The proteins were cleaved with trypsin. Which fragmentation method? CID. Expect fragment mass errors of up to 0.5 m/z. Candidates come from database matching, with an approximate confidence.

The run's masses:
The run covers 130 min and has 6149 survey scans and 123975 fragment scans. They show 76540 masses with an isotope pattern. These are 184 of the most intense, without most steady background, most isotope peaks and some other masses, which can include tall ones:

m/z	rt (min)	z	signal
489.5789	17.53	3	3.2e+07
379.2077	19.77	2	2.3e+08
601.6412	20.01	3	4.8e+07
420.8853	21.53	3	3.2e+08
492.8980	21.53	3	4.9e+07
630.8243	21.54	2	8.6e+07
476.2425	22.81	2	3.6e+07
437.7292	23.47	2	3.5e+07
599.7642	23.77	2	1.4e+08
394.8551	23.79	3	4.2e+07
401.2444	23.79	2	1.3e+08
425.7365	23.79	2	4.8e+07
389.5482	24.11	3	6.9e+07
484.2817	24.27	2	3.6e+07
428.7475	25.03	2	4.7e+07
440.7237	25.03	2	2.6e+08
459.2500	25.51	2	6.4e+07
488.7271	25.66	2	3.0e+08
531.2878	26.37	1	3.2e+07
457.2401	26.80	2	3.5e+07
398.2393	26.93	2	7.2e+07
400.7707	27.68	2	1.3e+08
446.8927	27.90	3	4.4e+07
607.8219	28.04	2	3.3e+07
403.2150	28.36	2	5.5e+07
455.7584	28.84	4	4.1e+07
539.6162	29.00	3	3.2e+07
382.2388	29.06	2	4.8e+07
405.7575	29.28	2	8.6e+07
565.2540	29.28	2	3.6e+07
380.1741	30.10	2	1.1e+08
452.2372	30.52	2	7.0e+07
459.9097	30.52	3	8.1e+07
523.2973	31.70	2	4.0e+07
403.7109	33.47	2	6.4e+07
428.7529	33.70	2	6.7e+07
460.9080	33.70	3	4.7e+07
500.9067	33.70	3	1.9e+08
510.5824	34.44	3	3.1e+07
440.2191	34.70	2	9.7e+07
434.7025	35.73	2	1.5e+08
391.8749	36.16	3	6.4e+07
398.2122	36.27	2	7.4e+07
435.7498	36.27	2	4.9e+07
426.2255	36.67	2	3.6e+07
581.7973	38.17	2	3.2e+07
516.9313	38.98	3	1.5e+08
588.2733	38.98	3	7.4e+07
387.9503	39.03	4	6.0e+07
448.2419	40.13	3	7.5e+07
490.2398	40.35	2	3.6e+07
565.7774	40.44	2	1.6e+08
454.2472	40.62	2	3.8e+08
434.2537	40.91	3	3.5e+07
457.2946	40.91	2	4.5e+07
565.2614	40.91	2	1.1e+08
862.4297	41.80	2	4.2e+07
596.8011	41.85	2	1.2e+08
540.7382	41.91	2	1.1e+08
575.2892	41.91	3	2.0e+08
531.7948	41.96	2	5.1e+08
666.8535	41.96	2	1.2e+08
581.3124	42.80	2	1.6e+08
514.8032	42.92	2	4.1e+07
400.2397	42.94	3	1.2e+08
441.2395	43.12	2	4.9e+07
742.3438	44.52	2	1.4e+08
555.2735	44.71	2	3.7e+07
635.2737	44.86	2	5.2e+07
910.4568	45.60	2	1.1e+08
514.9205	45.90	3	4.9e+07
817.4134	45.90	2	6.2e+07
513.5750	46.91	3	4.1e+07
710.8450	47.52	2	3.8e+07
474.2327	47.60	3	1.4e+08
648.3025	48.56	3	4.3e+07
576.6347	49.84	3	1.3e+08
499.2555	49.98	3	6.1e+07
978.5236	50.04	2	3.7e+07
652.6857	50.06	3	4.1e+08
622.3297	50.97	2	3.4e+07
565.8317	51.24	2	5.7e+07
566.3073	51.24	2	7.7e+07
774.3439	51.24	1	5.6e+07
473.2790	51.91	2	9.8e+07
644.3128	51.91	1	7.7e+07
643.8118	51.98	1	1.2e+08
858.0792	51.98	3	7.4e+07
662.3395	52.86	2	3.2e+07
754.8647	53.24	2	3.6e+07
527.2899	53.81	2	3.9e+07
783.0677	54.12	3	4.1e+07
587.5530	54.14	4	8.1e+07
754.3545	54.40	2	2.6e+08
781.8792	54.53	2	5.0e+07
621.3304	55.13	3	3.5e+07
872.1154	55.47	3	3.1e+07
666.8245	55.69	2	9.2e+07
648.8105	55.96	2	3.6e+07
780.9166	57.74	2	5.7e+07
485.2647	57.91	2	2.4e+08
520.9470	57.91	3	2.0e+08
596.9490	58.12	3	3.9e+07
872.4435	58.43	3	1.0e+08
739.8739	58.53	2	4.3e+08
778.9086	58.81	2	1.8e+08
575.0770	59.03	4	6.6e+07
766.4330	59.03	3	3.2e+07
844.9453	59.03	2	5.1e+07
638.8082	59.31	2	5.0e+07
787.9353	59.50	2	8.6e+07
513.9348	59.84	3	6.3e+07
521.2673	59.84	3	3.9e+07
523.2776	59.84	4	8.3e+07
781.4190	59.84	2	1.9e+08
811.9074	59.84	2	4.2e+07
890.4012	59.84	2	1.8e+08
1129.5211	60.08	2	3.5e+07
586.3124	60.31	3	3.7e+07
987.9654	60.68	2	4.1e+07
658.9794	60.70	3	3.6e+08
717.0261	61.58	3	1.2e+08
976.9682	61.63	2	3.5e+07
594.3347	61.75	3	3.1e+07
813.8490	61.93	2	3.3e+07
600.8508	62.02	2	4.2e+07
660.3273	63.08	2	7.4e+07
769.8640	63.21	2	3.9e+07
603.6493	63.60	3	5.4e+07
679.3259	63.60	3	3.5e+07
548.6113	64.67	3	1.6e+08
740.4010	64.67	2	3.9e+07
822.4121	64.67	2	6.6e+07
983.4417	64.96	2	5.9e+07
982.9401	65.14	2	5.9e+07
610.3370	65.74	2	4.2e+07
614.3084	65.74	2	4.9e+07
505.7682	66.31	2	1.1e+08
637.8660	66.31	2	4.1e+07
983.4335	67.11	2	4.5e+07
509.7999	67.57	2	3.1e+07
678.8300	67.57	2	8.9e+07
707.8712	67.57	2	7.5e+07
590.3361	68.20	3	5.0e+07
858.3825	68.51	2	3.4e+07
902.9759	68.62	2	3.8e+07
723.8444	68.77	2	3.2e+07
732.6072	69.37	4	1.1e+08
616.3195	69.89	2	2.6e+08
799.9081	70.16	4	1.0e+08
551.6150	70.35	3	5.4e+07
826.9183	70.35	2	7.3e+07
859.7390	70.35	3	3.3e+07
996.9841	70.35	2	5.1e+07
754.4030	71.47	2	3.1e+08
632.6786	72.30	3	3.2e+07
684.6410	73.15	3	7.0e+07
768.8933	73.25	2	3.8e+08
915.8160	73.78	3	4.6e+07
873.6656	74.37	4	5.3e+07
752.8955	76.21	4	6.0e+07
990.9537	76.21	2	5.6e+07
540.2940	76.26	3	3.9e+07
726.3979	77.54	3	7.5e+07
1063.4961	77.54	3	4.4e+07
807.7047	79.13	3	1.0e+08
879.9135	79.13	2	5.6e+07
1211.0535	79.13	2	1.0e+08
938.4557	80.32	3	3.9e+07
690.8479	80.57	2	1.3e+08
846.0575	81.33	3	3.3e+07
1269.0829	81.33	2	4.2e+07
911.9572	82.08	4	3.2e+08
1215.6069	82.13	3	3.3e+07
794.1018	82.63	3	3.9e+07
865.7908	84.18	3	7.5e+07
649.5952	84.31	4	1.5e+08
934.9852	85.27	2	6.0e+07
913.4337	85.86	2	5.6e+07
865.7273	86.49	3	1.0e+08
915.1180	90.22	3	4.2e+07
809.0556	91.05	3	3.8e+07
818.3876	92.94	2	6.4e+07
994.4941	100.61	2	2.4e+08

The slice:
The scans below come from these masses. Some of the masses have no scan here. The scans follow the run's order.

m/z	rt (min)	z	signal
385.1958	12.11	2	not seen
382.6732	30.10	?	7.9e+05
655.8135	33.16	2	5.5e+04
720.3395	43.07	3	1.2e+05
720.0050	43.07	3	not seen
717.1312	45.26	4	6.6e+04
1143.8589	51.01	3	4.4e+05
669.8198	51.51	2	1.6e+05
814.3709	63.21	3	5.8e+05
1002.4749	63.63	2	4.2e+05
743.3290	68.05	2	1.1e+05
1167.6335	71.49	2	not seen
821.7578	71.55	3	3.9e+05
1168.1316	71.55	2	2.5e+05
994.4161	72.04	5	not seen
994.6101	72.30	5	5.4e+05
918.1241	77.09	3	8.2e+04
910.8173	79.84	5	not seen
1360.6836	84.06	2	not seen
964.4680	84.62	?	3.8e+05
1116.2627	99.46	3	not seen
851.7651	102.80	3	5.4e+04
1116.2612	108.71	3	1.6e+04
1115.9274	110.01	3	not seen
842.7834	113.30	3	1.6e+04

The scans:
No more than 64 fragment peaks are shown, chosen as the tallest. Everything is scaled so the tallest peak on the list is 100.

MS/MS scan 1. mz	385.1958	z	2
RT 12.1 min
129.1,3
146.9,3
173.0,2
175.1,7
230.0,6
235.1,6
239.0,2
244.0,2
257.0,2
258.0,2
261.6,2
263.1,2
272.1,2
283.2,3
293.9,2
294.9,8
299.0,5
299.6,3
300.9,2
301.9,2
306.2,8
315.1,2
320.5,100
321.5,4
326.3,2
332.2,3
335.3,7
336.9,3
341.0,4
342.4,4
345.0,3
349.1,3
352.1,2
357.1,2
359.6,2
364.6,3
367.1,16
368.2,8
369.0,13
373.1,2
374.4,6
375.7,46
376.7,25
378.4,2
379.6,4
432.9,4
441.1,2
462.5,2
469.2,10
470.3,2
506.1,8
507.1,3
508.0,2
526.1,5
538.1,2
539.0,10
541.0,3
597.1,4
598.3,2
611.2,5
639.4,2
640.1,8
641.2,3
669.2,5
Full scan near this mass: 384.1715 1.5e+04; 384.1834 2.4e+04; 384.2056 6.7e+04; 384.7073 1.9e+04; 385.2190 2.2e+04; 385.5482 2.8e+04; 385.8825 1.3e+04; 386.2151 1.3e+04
Sequences that fit: {"GDAGPAGPK": "75%"}
Annotated peaks:
mz,ion
375.7,precursor-H2O++
469.2,y5 or b6
129.1,y1-H2O
146.9,y1
173.0,b2

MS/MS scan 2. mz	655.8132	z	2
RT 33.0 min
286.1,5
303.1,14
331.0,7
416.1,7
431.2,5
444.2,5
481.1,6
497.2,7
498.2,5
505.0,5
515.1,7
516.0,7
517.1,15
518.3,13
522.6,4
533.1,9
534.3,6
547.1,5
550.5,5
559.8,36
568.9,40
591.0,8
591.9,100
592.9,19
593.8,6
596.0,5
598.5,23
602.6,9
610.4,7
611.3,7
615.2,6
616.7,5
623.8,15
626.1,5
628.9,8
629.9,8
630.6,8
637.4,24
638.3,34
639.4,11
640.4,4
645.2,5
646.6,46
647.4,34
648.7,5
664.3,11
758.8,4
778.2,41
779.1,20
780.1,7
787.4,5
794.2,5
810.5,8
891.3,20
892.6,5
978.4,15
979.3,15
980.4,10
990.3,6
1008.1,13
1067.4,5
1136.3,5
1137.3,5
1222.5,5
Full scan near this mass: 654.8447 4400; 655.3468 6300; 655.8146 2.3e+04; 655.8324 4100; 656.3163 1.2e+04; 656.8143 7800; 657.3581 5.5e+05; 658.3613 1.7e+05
Sequences that fit: {"ACTGSLNM(ox)TLQR": "99%"}
Annotated peaks:
mz,ion
646.6,precursor-H2O++
778.2,y6
568.9,y10++
559.8,y10-H2O++
891.3,y7
779.1,y6 M+1
517.1,y4
978.4,y8
303.1,y2
1008.1,b10
664.3,y5
533.1,b6
515.1,b6-H2O
416.1,y3
990.3,b10-H2O
794.2,b8
1222.5,y11-NH3
286.1,y2-NH3

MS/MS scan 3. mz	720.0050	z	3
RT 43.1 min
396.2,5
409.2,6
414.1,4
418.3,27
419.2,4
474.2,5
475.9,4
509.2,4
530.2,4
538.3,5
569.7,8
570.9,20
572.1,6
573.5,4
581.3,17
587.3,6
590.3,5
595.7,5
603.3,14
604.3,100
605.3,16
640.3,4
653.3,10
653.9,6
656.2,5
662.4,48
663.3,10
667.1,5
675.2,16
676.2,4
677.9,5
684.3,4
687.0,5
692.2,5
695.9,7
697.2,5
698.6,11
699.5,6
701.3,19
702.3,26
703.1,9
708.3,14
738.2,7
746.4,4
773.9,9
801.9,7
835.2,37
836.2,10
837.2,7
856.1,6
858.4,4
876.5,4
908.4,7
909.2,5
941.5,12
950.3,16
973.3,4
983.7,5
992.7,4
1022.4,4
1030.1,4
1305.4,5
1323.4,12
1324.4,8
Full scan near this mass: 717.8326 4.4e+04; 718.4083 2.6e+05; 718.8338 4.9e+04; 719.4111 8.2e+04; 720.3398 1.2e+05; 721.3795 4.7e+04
Sequences that fit: {"VDQVLHTQTDADPAEEYAR": "99%"}
Annotated peaks:
mz,ion
604.3,b11++
662.4,b12++
835.2,y7
418.3,y7++
702.3,b13-NH3++ or b13-H2O++
675.2,b6-NH3
950.3,y8
1323.4,b12
653.3,b12-H2O++
836.2,y7 M+1
569.7,b10++
1324.4,b12 M+1
738.2,y6
908.4,y16++
409.2,y3
692.2,b6
667.1,y5
1030.1,y18++
1022.4,b9
676.2,b6-NH3 M+1
746.4,b14++

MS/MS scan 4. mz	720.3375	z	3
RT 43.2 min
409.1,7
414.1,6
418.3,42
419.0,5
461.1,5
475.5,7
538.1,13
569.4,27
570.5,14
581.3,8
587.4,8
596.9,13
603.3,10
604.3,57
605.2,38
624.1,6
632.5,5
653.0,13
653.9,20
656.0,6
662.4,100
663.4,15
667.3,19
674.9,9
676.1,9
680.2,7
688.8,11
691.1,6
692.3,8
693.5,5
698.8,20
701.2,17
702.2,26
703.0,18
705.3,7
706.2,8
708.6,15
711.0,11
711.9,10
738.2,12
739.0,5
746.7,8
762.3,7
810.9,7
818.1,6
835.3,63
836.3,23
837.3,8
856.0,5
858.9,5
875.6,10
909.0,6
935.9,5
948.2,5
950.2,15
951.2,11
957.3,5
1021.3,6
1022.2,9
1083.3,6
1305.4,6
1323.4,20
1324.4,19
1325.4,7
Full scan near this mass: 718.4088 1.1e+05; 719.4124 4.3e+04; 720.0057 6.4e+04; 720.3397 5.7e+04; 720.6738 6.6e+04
Sequences that fit: {"VDQVLHTQTDADPAEEYAR isolated at M+1": "90%"}
Annotated peaks:
mz,ion
662.4,b12++
835.3,y7
418.3,y7++
569.4,b10++
702.2,b13-NH3++ or b13-H2O++
836.3,y7 M+1
1323.4,b12
667.3,y5
1324.4,b12 M+1
950.2,y8
538.1,y4
738.2,y6
711.0,b13++
951.2,y8 M+1
875.6,b16++
692.3,b6
746.7,b14++
810.9,b15++
409.1,y3
475.5,y8++
414.1,a4
1021.3,y9
739.0,y6 M+1
461.1,b8++
858.9,y15++

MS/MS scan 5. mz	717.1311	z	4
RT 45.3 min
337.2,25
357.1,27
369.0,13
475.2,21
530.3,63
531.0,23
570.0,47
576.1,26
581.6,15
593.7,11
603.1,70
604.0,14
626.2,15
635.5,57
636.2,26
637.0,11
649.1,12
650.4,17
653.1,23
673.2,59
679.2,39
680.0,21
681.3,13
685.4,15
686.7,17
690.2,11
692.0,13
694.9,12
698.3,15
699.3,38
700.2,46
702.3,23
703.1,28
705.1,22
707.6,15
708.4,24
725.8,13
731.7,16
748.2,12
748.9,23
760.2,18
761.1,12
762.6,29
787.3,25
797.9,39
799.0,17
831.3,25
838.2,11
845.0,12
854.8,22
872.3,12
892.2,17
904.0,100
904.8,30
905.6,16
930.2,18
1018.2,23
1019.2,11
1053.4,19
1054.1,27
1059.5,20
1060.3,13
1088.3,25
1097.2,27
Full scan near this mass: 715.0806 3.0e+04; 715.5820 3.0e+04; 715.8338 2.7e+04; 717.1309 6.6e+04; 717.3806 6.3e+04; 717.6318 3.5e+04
Sequences that fit: {"AALHVVSKPVQEVHPDVPMASPNVSTR": "90%"}
Annotated peaks:
mz,ion
904.0,b17++
603.1,b17+++
673.2,y6
635.5,b18+++
570.0,b16+++
679.2,b19+++
1097.2,b21++
576.1,y5
831.3,y8
337.2,y6++
1018.2,b19++
1059.5,y10
1053.4,b20++
760.2,y7
1060.3,y10 M+1
748.2,b14++

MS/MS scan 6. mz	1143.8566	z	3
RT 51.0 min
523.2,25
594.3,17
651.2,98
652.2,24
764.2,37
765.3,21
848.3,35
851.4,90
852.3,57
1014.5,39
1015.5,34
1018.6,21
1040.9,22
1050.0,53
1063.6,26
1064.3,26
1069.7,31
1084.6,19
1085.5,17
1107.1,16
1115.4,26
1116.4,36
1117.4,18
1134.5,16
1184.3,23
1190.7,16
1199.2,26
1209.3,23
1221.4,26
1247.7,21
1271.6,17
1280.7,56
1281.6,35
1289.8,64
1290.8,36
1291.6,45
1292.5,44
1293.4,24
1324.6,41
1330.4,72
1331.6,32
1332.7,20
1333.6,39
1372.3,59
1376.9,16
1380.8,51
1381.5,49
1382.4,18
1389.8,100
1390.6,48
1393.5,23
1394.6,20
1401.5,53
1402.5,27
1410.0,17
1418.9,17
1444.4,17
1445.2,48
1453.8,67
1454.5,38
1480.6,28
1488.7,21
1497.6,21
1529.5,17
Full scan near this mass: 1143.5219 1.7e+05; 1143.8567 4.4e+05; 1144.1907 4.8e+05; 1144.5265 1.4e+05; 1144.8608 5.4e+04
Sequences that fit: {"RQESEAFSQASATSYQQQASQTYSLGASSSSR isolated at M+1": "80%"}
Annotated peaks:
mz,ion
1389.8,b25++
651.2,y7
851.4,y9
1330.4,y13
1453.8,b27++
1289.8,b23++
852.3,y9 M+1
1050.0,b19++
1401.5,y14
1291.6,y25++
1333.6,b24++
1014.5,y10 or b18++
764.2,y8
1116.4,b10-H2O
848.3,b7
1331.6,y13 M+1
1480.6,b14
1402.5,y14 M+1
1221.4,b11
1115.4,y11
523.2,y5
652.2,y7 M+1
1393.5,b13
1040.9,b19-H2O++
765.3,y8 M+1
1018.6,y19++
1247.7,y24++
1497.6,b28++
1394.6,b13 M+1
1084.6,b20-H2O++
1529.5,y15
594.3,y6
1134.5,b10

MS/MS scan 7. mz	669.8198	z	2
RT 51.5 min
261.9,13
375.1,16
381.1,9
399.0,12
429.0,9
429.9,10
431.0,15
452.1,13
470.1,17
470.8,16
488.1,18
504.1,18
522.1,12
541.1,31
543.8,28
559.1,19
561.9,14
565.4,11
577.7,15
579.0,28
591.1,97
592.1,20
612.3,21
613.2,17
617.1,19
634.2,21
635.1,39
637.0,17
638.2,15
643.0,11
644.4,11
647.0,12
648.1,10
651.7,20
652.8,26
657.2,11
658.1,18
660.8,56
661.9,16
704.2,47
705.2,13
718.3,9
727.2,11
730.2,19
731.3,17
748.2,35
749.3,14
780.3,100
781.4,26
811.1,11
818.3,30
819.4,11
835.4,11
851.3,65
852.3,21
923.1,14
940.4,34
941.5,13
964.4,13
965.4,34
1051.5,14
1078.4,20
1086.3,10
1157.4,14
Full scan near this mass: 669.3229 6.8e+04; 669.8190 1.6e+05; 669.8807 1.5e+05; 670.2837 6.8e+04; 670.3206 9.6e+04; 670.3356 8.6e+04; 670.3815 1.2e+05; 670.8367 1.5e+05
Sequences that fit: {"ASESLFISNHAY": "99%"}
Annotated peaks:
mz,ion
591.1,y5
851.3,y7
660.8,precursor-H2O++
704.2,y6
635.1,b6
748.2,b7
852.3,y7 M+1
634.2,y11++
592.1,y5 M+1
617.1,b6-H2O
730.2,b7-H2O
488.1,b5
504.1,y4
470.1,b5-H2O
375.1,b4
1157.4,b11
749.3,b7 M+1
1051.5,y9
705.2,y6 M+1
964.4,y8
835.4,b8
1086.3,b10

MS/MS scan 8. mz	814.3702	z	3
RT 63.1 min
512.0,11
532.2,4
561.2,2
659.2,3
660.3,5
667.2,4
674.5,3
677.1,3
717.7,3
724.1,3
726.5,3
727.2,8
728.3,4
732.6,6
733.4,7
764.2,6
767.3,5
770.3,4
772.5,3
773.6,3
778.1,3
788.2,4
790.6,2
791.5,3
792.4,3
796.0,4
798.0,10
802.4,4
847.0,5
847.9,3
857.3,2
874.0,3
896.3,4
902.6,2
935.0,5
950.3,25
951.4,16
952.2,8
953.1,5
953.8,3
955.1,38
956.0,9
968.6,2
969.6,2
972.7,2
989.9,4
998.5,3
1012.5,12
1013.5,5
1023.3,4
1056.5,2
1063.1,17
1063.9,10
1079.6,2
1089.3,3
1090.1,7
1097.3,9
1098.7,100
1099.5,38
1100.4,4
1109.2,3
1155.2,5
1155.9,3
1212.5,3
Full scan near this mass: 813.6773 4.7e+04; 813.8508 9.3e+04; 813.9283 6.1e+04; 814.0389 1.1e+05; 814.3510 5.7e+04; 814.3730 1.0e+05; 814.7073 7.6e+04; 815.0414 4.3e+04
Sequences that fit: {"MIATDPDDTHAYNVADFESLSK isolated at M+1": "50%"}
Annotated peaks:
mz,ion
1098.7,y20++
955.1,y17++
1063.1,y19++
1012.5,y18++
1097.3,b10
896.3,y8
532.2,b5

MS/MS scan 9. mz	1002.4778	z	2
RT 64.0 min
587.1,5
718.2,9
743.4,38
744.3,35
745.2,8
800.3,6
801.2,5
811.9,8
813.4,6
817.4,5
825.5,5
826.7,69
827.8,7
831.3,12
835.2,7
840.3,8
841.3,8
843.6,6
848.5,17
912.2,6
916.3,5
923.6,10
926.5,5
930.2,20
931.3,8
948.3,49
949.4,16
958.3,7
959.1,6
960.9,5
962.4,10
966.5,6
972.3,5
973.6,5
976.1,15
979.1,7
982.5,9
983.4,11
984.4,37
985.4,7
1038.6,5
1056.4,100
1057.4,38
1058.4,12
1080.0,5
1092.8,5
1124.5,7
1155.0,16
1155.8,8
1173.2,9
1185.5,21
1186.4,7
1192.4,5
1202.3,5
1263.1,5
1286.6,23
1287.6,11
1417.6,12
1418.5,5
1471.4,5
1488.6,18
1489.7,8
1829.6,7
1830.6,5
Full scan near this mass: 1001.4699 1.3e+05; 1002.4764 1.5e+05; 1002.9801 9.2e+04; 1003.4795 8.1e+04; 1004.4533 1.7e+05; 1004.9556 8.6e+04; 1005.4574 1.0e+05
Sequences that fit: unknown

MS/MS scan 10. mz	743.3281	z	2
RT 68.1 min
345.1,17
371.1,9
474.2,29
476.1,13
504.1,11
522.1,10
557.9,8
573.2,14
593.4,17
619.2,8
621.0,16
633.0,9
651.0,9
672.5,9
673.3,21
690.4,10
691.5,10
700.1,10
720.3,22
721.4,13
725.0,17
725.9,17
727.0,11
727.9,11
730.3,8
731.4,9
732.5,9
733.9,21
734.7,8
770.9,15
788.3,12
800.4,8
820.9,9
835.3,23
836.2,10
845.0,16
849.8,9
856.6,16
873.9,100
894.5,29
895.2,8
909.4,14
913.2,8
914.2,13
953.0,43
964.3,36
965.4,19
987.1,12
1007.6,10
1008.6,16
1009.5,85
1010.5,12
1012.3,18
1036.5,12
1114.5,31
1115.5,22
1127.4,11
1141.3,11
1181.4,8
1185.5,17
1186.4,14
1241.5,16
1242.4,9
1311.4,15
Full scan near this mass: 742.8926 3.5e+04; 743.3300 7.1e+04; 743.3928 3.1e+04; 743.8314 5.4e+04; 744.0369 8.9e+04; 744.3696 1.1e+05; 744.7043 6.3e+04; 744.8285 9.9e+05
Sequences that fit: {"DQ(deam)GGYEDFVEGLR": "95%"}
Annotated peaks:
mz,ion
964.3,y8
474.2,y4
835.3,y7
720.3,y6
965.4,y8 M+1
1012.3,b9
345.1,y3
1241.5,y11
1311.4,b12
573.2,y5
721.4,y6 M+1
504.1,b5-H2O
1141.3,b10
1127.4,y9
836.2,y7 M+1
522.1,b5
651.0,b6
1242.4,y11 M+1
895.2,b8-H2O
913.2,b8

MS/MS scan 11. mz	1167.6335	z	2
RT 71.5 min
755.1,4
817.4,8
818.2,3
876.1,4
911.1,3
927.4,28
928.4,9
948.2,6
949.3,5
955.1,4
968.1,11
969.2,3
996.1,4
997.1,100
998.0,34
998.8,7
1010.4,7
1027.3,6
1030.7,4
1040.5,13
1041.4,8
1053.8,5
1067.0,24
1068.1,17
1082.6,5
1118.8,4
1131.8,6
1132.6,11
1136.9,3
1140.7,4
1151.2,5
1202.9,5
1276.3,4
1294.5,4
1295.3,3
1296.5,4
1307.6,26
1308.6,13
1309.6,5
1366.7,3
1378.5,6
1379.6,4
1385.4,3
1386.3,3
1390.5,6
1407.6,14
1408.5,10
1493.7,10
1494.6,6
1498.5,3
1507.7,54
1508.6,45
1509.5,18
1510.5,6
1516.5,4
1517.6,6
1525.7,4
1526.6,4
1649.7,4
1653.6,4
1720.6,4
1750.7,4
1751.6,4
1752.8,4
Sequences that fit: {"ISAINDAGVGEPAVIPNVEIVEK": "90%"}
Annotated peaks:
mz,ion
927.4,y8
1307.6,y12
1407.6,b15
1040.5,y9
1308.6,y12 M+1
1408.5,b15 M+1
1493.7,y14
928.4,y8 M+1
1041.4,y9 M+1
1010.4,b11-NH3
1494.6,y14 M+1
1027.3,b11
1390.5,b15-NH3
1294.5,b14
1649.7,y16
1295.3,b14 M+1

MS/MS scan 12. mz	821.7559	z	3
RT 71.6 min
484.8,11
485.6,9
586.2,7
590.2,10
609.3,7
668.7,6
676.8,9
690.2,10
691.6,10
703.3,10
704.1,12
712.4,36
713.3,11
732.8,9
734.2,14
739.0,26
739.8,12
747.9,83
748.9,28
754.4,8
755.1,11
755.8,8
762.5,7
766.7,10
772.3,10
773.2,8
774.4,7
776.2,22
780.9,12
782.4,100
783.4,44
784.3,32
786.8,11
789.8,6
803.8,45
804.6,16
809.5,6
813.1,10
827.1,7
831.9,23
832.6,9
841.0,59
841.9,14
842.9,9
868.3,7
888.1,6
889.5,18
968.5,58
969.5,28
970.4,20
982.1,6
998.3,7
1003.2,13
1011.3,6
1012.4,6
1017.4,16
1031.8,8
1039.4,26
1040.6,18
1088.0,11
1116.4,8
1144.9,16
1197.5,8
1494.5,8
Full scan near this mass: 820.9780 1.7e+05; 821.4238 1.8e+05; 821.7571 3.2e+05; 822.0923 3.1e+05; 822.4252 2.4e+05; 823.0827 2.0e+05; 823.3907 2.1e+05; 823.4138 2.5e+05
Sequences that fit: {"QIEGHTIC(cam)ALGDGAAWPVQGLIR isolated at M+1": "85%"}
Annotated peaks:
mz,ion
782.4,y7
747.9,b15++
841.0,b16++
968.5,y8
783.4,y7 M+1
712.4,b14++
969.5,y8 M+1
1039.4,y9
739.0,b15-H2O++
831.9,b16-H2O++
889.5,b17++
1040.6,y9 M+1
1144.9,b22++
1003.2,b19++
1088.0,b21++
484.8,y8++
703.3,b14-H2O++
676.8,b13++
1031.8,b20++
1494.5,b15
586.2,y5
762.5,y15++

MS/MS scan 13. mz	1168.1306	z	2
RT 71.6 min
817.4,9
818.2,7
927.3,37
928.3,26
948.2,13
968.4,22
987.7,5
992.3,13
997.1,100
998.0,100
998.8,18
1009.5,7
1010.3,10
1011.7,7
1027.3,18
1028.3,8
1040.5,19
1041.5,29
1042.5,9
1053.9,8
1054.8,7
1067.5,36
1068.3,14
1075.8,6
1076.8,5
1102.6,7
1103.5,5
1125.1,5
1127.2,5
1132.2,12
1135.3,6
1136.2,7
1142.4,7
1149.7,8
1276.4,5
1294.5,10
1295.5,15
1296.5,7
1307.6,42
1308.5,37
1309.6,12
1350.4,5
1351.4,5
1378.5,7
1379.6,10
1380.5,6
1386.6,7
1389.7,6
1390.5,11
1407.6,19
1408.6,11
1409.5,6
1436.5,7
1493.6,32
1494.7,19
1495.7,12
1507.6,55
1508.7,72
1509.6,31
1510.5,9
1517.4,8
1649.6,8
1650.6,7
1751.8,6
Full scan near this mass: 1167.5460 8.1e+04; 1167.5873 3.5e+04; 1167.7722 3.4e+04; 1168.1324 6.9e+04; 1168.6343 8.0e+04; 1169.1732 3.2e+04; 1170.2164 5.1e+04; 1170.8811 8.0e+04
Sequences that fit: {"ISAINDAGVGEPAVIPNVEIVEK isolated at M+1": "60%"}
Annotated peaks:
mz,ion
1307.6,y12
1308.5,y12 M+1
927.3,y8
1067.5,y21++
1493.6,y14
928.3,y8 M+1
1040.5,y9
1494.7,y14 M+1
1407.6,b15
1027.3,b11
1408.6,b15 M+1
1390.5,b15-NH3
1010.3,b11-NH3
1294.5,b14
1379.6,a15
1649.6,y16
1028.3,b11 M+1
1009.5,b11-H2O
1650.6,y16 M+1
1436.5,y13
1389.7,b15-H2O

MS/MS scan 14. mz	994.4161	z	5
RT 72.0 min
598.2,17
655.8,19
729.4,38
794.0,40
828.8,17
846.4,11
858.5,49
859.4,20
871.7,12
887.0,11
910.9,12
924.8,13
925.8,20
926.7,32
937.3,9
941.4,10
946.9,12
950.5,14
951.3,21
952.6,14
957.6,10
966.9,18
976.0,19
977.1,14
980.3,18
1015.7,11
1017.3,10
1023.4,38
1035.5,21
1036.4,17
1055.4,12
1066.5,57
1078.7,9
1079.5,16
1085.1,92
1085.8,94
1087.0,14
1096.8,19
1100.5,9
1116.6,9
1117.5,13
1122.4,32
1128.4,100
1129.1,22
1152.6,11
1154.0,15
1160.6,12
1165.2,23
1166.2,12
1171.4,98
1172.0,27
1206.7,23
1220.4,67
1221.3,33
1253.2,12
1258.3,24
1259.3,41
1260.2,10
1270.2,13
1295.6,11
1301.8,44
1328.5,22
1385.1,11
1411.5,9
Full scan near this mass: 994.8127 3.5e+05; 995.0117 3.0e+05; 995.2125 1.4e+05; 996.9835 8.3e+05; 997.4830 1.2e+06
Sequences that fit: {"KQVHEEWEEDFEEGQEYYEREEGYDEGEEEWEEIYHER": "99%"}
Annotated peaks:
mz,ion
1128.4,y26+++
1171.4,y27+++
1085.1,y25+++
1220.4,y28+++
1066.5,b8
858.5,b13++
1301.8,y30+++
794.0,b12++
729.4,b11++
1023.4,y23+++
655.8,b10++
846.4,y6
887.0,b14++
937.3,b7

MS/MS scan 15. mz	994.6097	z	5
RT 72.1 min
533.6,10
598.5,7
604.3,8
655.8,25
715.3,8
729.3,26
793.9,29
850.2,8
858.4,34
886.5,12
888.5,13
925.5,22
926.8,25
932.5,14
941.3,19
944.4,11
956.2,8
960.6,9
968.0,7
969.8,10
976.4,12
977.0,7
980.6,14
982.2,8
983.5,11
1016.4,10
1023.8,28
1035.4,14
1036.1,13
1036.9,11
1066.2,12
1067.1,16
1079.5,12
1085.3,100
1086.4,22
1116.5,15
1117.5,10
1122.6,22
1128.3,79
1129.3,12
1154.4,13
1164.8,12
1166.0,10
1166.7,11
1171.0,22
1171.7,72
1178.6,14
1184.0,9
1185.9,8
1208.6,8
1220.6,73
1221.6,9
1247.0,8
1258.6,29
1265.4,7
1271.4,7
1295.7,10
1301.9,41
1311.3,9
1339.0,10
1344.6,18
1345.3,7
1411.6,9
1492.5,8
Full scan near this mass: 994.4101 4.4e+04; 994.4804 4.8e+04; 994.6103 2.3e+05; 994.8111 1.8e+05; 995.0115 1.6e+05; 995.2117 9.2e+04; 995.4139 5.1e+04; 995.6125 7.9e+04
Sequences that fit: {"KQVHEEWEEDFEEGQEYYEREEGYDEGEEEWEEIYHER isolated at M+1": "75%", "KQVHEEWEEDFEEGQEYYER(cit)EEGYDEGEEEWEEIYHER": "10%"}
Annotated peaks (first sequence):
mz,ion
1085.3,y25+++
1128.3,y26+++
1220.6,y28+++
1301.9,y30+++
858.4,b13++
793.9,b12++
729.3,b11++
655.8,b10++
925.5,y14++
1035.4,y16++
1178.6,b18++ or b9-NH3
1164.8,y18++
1184.0,b28+++
604.3,y4
598.5,b9++

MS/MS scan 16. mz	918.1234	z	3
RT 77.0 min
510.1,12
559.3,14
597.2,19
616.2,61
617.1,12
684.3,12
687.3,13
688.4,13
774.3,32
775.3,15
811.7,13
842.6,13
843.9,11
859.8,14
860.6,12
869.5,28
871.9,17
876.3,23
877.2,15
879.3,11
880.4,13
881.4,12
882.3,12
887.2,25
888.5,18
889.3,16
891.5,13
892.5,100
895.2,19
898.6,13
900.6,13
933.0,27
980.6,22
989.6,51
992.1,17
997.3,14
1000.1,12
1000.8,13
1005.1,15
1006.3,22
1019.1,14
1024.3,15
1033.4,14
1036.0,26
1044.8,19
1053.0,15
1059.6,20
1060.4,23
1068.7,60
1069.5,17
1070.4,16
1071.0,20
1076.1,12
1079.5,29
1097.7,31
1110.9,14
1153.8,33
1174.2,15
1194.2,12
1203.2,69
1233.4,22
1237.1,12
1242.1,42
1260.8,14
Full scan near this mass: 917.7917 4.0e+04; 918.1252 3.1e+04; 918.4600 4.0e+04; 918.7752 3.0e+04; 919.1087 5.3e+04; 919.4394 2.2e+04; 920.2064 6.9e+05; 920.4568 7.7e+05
Sequences that fit: {"FEFTPGRDTAEGVSQELISAGLVDGR isolated at M+1": "40%"}
Annotated peaks:
mz,ion
892.5,y18-H2O++
1203.2,b23++
616.2,y6
1068.7,b20++
989.6,b18++
1153.8,b22++
774.3,y8
933.0,b17++
887.2,y9
876.3,b16++
1233.4,b11-H2O
775.3,y8 M+1
559.3,y5
1033.4,b9-H2O or b19++
1260.8,b24++
811.7,b15++
687.3,y7
617.1,y6 M+1

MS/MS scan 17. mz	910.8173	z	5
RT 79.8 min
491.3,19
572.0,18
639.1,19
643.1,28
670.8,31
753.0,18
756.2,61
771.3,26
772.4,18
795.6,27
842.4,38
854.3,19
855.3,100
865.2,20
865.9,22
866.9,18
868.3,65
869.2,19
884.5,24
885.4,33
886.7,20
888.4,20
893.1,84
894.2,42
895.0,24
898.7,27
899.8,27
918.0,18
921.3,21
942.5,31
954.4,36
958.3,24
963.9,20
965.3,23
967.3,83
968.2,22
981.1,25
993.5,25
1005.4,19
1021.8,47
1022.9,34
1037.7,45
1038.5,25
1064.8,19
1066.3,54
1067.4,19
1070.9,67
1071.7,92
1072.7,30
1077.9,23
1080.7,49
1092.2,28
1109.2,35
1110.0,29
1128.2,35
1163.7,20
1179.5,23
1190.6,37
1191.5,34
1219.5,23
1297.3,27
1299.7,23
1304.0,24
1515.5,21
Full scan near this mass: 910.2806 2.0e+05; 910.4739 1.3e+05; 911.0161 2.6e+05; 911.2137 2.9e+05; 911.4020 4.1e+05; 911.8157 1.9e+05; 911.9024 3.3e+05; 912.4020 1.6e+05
Sequences that fit: {"DEGGRHEISPFDVDEIC(cam)PISLHEMQAHIFHMENLSMDGR isolated at M+1": "75%"}
Annotated peaks:
mz,ion
1070.9,y27+++
1037.7,y26+++
842.4,b15++
1190.6,y30+++
1109.2,y28+++
670.8,b12++
1092.2,y18++
1297.3,y22++
1219.5,y31+++
921.3,y8
491.3,b9++

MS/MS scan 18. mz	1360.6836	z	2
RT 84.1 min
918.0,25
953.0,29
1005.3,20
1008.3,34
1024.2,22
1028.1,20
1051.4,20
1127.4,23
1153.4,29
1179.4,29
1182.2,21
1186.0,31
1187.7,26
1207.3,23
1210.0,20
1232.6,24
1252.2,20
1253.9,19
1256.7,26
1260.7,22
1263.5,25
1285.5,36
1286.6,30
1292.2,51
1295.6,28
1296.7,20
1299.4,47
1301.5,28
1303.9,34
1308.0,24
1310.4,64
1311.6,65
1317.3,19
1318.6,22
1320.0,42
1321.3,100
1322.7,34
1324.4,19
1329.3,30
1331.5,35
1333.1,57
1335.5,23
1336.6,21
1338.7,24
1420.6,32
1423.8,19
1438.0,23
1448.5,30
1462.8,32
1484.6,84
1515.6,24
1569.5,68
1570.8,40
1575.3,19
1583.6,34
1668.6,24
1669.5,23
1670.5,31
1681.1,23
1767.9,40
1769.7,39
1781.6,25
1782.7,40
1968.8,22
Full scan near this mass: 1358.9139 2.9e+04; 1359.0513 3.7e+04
Sequences that fit: {"VPPETIDSVIVGNVMQSSSDAAYLAR isolated at M+1": "25%", "VPPETIDSVIVGN(deam)VMQSSSDAAYLAR": "10%"}
Annotated peaks (first sequence):
mz,ion
1321.3,b13
1569.5,y15
1310.4,y25++
1299.4,y12
1420.6,b14
1179.4,a12
1781.6,y17
1668.6,y16
1207.3,b12
1669.5,y16 M+1
1051.4,b10

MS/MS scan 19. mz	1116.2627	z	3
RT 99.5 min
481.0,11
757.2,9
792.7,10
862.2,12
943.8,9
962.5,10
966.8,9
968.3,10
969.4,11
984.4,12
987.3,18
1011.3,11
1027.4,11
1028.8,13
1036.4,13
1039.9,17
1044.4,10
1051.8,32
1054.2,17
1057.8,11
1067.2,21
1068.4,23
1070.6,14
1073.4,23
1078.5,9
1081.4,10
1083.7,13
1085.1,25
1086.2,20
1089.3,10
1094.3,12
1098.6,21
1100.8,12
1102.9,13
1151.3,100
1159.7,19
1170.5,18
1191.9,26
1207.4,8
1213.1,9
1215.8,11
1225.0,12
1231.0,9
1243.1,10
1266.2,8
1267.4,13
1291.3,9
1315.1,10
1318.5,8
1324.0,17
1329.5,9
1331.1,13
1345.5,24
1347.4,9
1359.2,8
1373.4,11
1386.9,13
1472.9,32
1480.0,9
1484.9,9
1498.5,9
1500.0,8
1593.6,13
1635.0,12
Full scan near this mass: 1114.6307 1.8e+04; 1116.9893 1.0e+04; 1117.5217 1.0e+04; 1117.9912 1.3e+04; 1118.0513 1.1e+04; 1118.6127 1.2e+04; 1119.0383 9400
Sequences that fit: {"NILVATGSEVTPFPGITIDEDTIVSSTGALSLK isolated at M+1": "35%"}
Annotated peaks:
mz,ion
1159.7,y12-NH3
984.4,b10
962.5,y10
1329.5,b26++ or b13

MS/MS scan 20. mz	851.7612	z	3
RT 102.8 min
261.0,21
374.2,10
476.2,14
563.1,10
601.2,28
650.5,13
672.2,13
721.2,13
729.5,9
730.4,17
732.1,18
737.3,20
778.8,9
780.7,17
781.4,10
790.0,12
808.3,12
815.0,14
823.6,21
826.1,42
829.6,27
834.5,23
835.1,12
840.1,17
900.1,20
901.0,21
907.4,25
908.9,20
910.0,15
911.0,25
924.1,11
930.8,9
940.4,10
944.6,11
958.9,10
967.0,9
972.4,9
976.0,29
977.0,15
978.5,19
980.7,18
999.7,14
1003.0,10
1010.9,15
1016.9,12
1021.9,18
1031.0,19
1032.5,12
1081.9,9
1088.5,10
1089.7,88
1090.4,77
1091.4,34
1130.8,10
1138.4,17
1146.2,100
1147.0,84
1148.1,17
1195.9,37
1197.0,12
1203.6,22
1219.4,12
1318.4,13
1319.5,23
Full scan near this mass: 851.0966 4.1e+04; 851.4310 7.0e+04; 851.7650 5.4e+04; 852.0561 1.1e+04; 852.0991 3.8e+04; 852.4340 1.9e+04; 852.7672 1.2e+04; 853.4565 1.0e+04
Sequences that fit: no peptide assigned

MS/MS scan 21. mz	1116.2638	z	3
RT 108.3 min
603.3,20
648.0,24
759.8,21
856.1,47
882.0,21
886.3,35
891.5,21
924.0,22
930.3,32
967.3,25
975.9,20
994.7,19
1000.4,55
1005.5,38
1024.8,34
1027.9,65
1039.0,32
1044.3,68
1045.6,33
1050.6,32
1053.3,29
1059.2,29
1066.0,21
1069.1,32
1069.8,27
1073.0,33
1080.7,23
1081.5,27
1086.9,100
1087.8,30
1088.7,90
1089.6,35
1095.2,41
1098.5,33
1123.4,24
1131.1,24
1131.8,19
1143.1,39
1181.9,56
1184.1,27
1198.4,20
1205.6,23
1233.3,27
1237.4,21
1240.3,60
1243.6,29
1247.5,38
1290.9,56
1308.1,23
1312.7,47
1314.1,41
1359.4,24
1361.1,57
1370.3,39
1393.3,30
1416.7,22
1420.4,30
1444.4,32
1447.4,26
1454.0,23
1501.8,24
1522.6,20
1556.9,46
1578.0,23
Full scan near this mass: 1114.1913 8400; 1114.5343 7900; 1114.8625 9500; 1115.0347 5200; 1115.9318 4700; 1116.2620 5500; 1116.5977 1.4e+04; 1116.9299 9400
Sequences that fit: no reliable match

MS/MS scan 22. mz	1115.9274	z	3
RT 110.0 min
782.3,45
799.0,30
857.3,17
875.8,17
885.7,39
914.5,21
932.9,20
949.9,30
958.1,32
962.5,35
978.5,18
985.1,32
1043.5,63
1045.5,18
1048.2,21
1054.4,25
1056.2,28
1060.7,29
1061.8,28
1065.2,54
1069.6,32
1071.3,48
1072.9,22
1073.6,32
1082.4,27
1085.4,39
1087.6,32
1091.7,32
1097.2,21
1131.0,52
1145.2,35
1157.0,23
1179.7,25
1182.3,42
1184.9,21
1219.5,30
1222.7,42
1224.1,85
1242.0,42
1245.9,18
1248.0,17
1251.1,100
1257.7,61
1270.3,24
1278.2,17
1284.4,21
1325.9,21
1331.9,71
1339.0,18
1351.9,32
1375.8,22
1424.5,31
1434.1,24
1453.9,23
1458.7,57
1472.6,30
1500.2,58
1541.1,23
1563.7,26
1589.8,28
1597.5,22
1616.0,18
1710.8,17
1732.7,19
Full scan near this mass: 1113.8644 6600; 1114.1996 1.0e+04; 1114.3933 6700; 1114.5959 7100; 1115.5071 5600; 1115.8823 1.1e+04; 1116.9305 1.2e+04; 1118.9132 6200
Sequences that fit: {"NILVATGSEVTPFPGITIDEDTIVSSTGALSLK": "90%"}
Annotated peaks:
mz,ion
1500.2,b30++
1131.0,y22++
1242.0,b24++
1085.4,b11 or b21++
962.5,y10
799.0,b16++
1082.4,y21++
1453.9,y29++
1339.0,y26++
875.8,y17++
857.3,a9

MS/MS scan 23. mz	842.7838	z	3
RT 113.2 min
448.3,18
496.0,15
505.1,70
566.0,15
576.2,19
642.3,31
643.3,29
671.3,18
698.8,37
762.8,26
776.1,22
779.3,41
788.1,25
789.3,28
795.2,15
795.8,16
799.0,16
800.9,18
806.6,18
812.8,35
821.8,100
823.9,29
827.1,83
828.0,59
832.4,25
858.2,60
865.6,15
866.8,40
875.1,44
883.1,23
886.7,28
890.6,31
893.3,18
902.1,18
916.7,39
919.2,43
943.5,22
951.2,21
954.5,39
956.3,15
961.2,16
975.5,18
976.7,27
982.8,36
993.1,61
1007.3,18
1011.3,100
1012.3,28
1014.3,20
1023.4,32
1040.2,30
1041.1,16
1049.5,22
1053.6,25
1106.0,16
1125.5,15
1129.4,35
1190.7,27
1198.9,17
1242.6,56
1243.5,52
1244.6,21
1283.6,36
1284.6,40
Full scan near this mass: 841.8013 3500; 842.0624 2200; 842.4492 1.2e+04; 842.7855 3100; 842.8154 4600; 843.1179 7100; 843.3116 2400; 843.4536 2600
Sequences that fit: {"LYDLYSFQVIPVIGEVIAGDWK isolated at M+1": "55%"}
Annotated peaks:
mz,ion
1011.3,b18++ or y18++
505.1,y4 or b4
1242.6,b10
1243.5,b10 M+1
919.2,b16++
698.8,y13++
1283.6,y12
812.8,y15++
1129.4,b9
642.3,y12++
788.1,y7
576.2,y5
448.3,y3
671.3,y6-H2O
975.5,b17++
795.8,b14-H2O++
956.3,y9-H2O
1125.5,y20++

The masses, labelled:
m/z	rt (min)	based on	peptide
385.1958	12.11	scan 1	GDAGPAGPK (uncertain)
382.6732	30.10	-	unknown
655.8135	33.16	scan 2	ACTGSLNM(ox)TLQR
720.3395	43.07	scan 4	VDQVLHTQTDADPAEEYAR isolated at M+1
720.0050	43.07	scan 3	VDQVLHTQTDADPAEEYAR
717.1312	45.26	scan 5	AALHVVSKPVQEVHPDVPMASPNVSTR
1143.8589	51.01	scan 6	RQESEAFSQASATSYQQQASQTYSLGASSSSR isolated at M+1 (uncertain)
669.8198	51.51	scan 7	ASESLFISNHAY
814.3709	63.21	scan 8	MIATDPDDTHAYNVADFESLSK isolated at M+1 (uncertain)
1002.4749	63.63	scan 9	unknown
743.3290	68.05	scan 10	DQ(deam)GGYEDFVEGLR
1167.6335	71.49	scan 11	ISAINDAGVGEPAVIPNVEIVEK
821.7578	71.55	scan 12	QIEGHTIC(cam)ALGDGAAWPVQGLIR isolated at M+1
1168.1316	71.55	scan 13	ISAINDAGVGEPAVIPNVEIVEK isolated at M+1 (uncertain)
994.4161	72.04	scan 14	KQVHEEWEEDFEEGQEYYEREEGYDEGEEEWEEIYHER
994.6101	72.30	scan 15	KQVHEEWEEDFEEGQEYYEREEGYDEGEEEWEEIYHER isolated at M+1 (modification uncertain)
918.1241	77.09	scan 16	FEFTPGRDTAEGVSQELISAGLVDGR isolated at M+1 (only a guess)
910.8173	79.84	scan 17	DEGGRHEISPFDVDEIC(cam)PISLHEMQAHIFHMENLSMDGR isolated at M+1 (uncertain)
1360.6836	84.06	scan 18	VPPETIDSVIVGNVMQSSSDAAYLAR isolated at M+1 (only a guess)
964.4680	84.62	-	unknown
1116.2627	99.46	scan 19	NILVATGSEVTPFPGITIDEDTIVSSTGALSLK isolated at M+1 (only a guess)
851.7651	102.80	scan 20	unknown
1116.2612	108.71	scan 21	unknown
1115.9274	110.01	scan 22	NILVATGSEVTPFPGITIDEDTIVSSTGALSLK
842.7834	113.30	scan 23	LYDLYSFQVIPVIGEVIAGDWK isolated at M+1 (uncertain)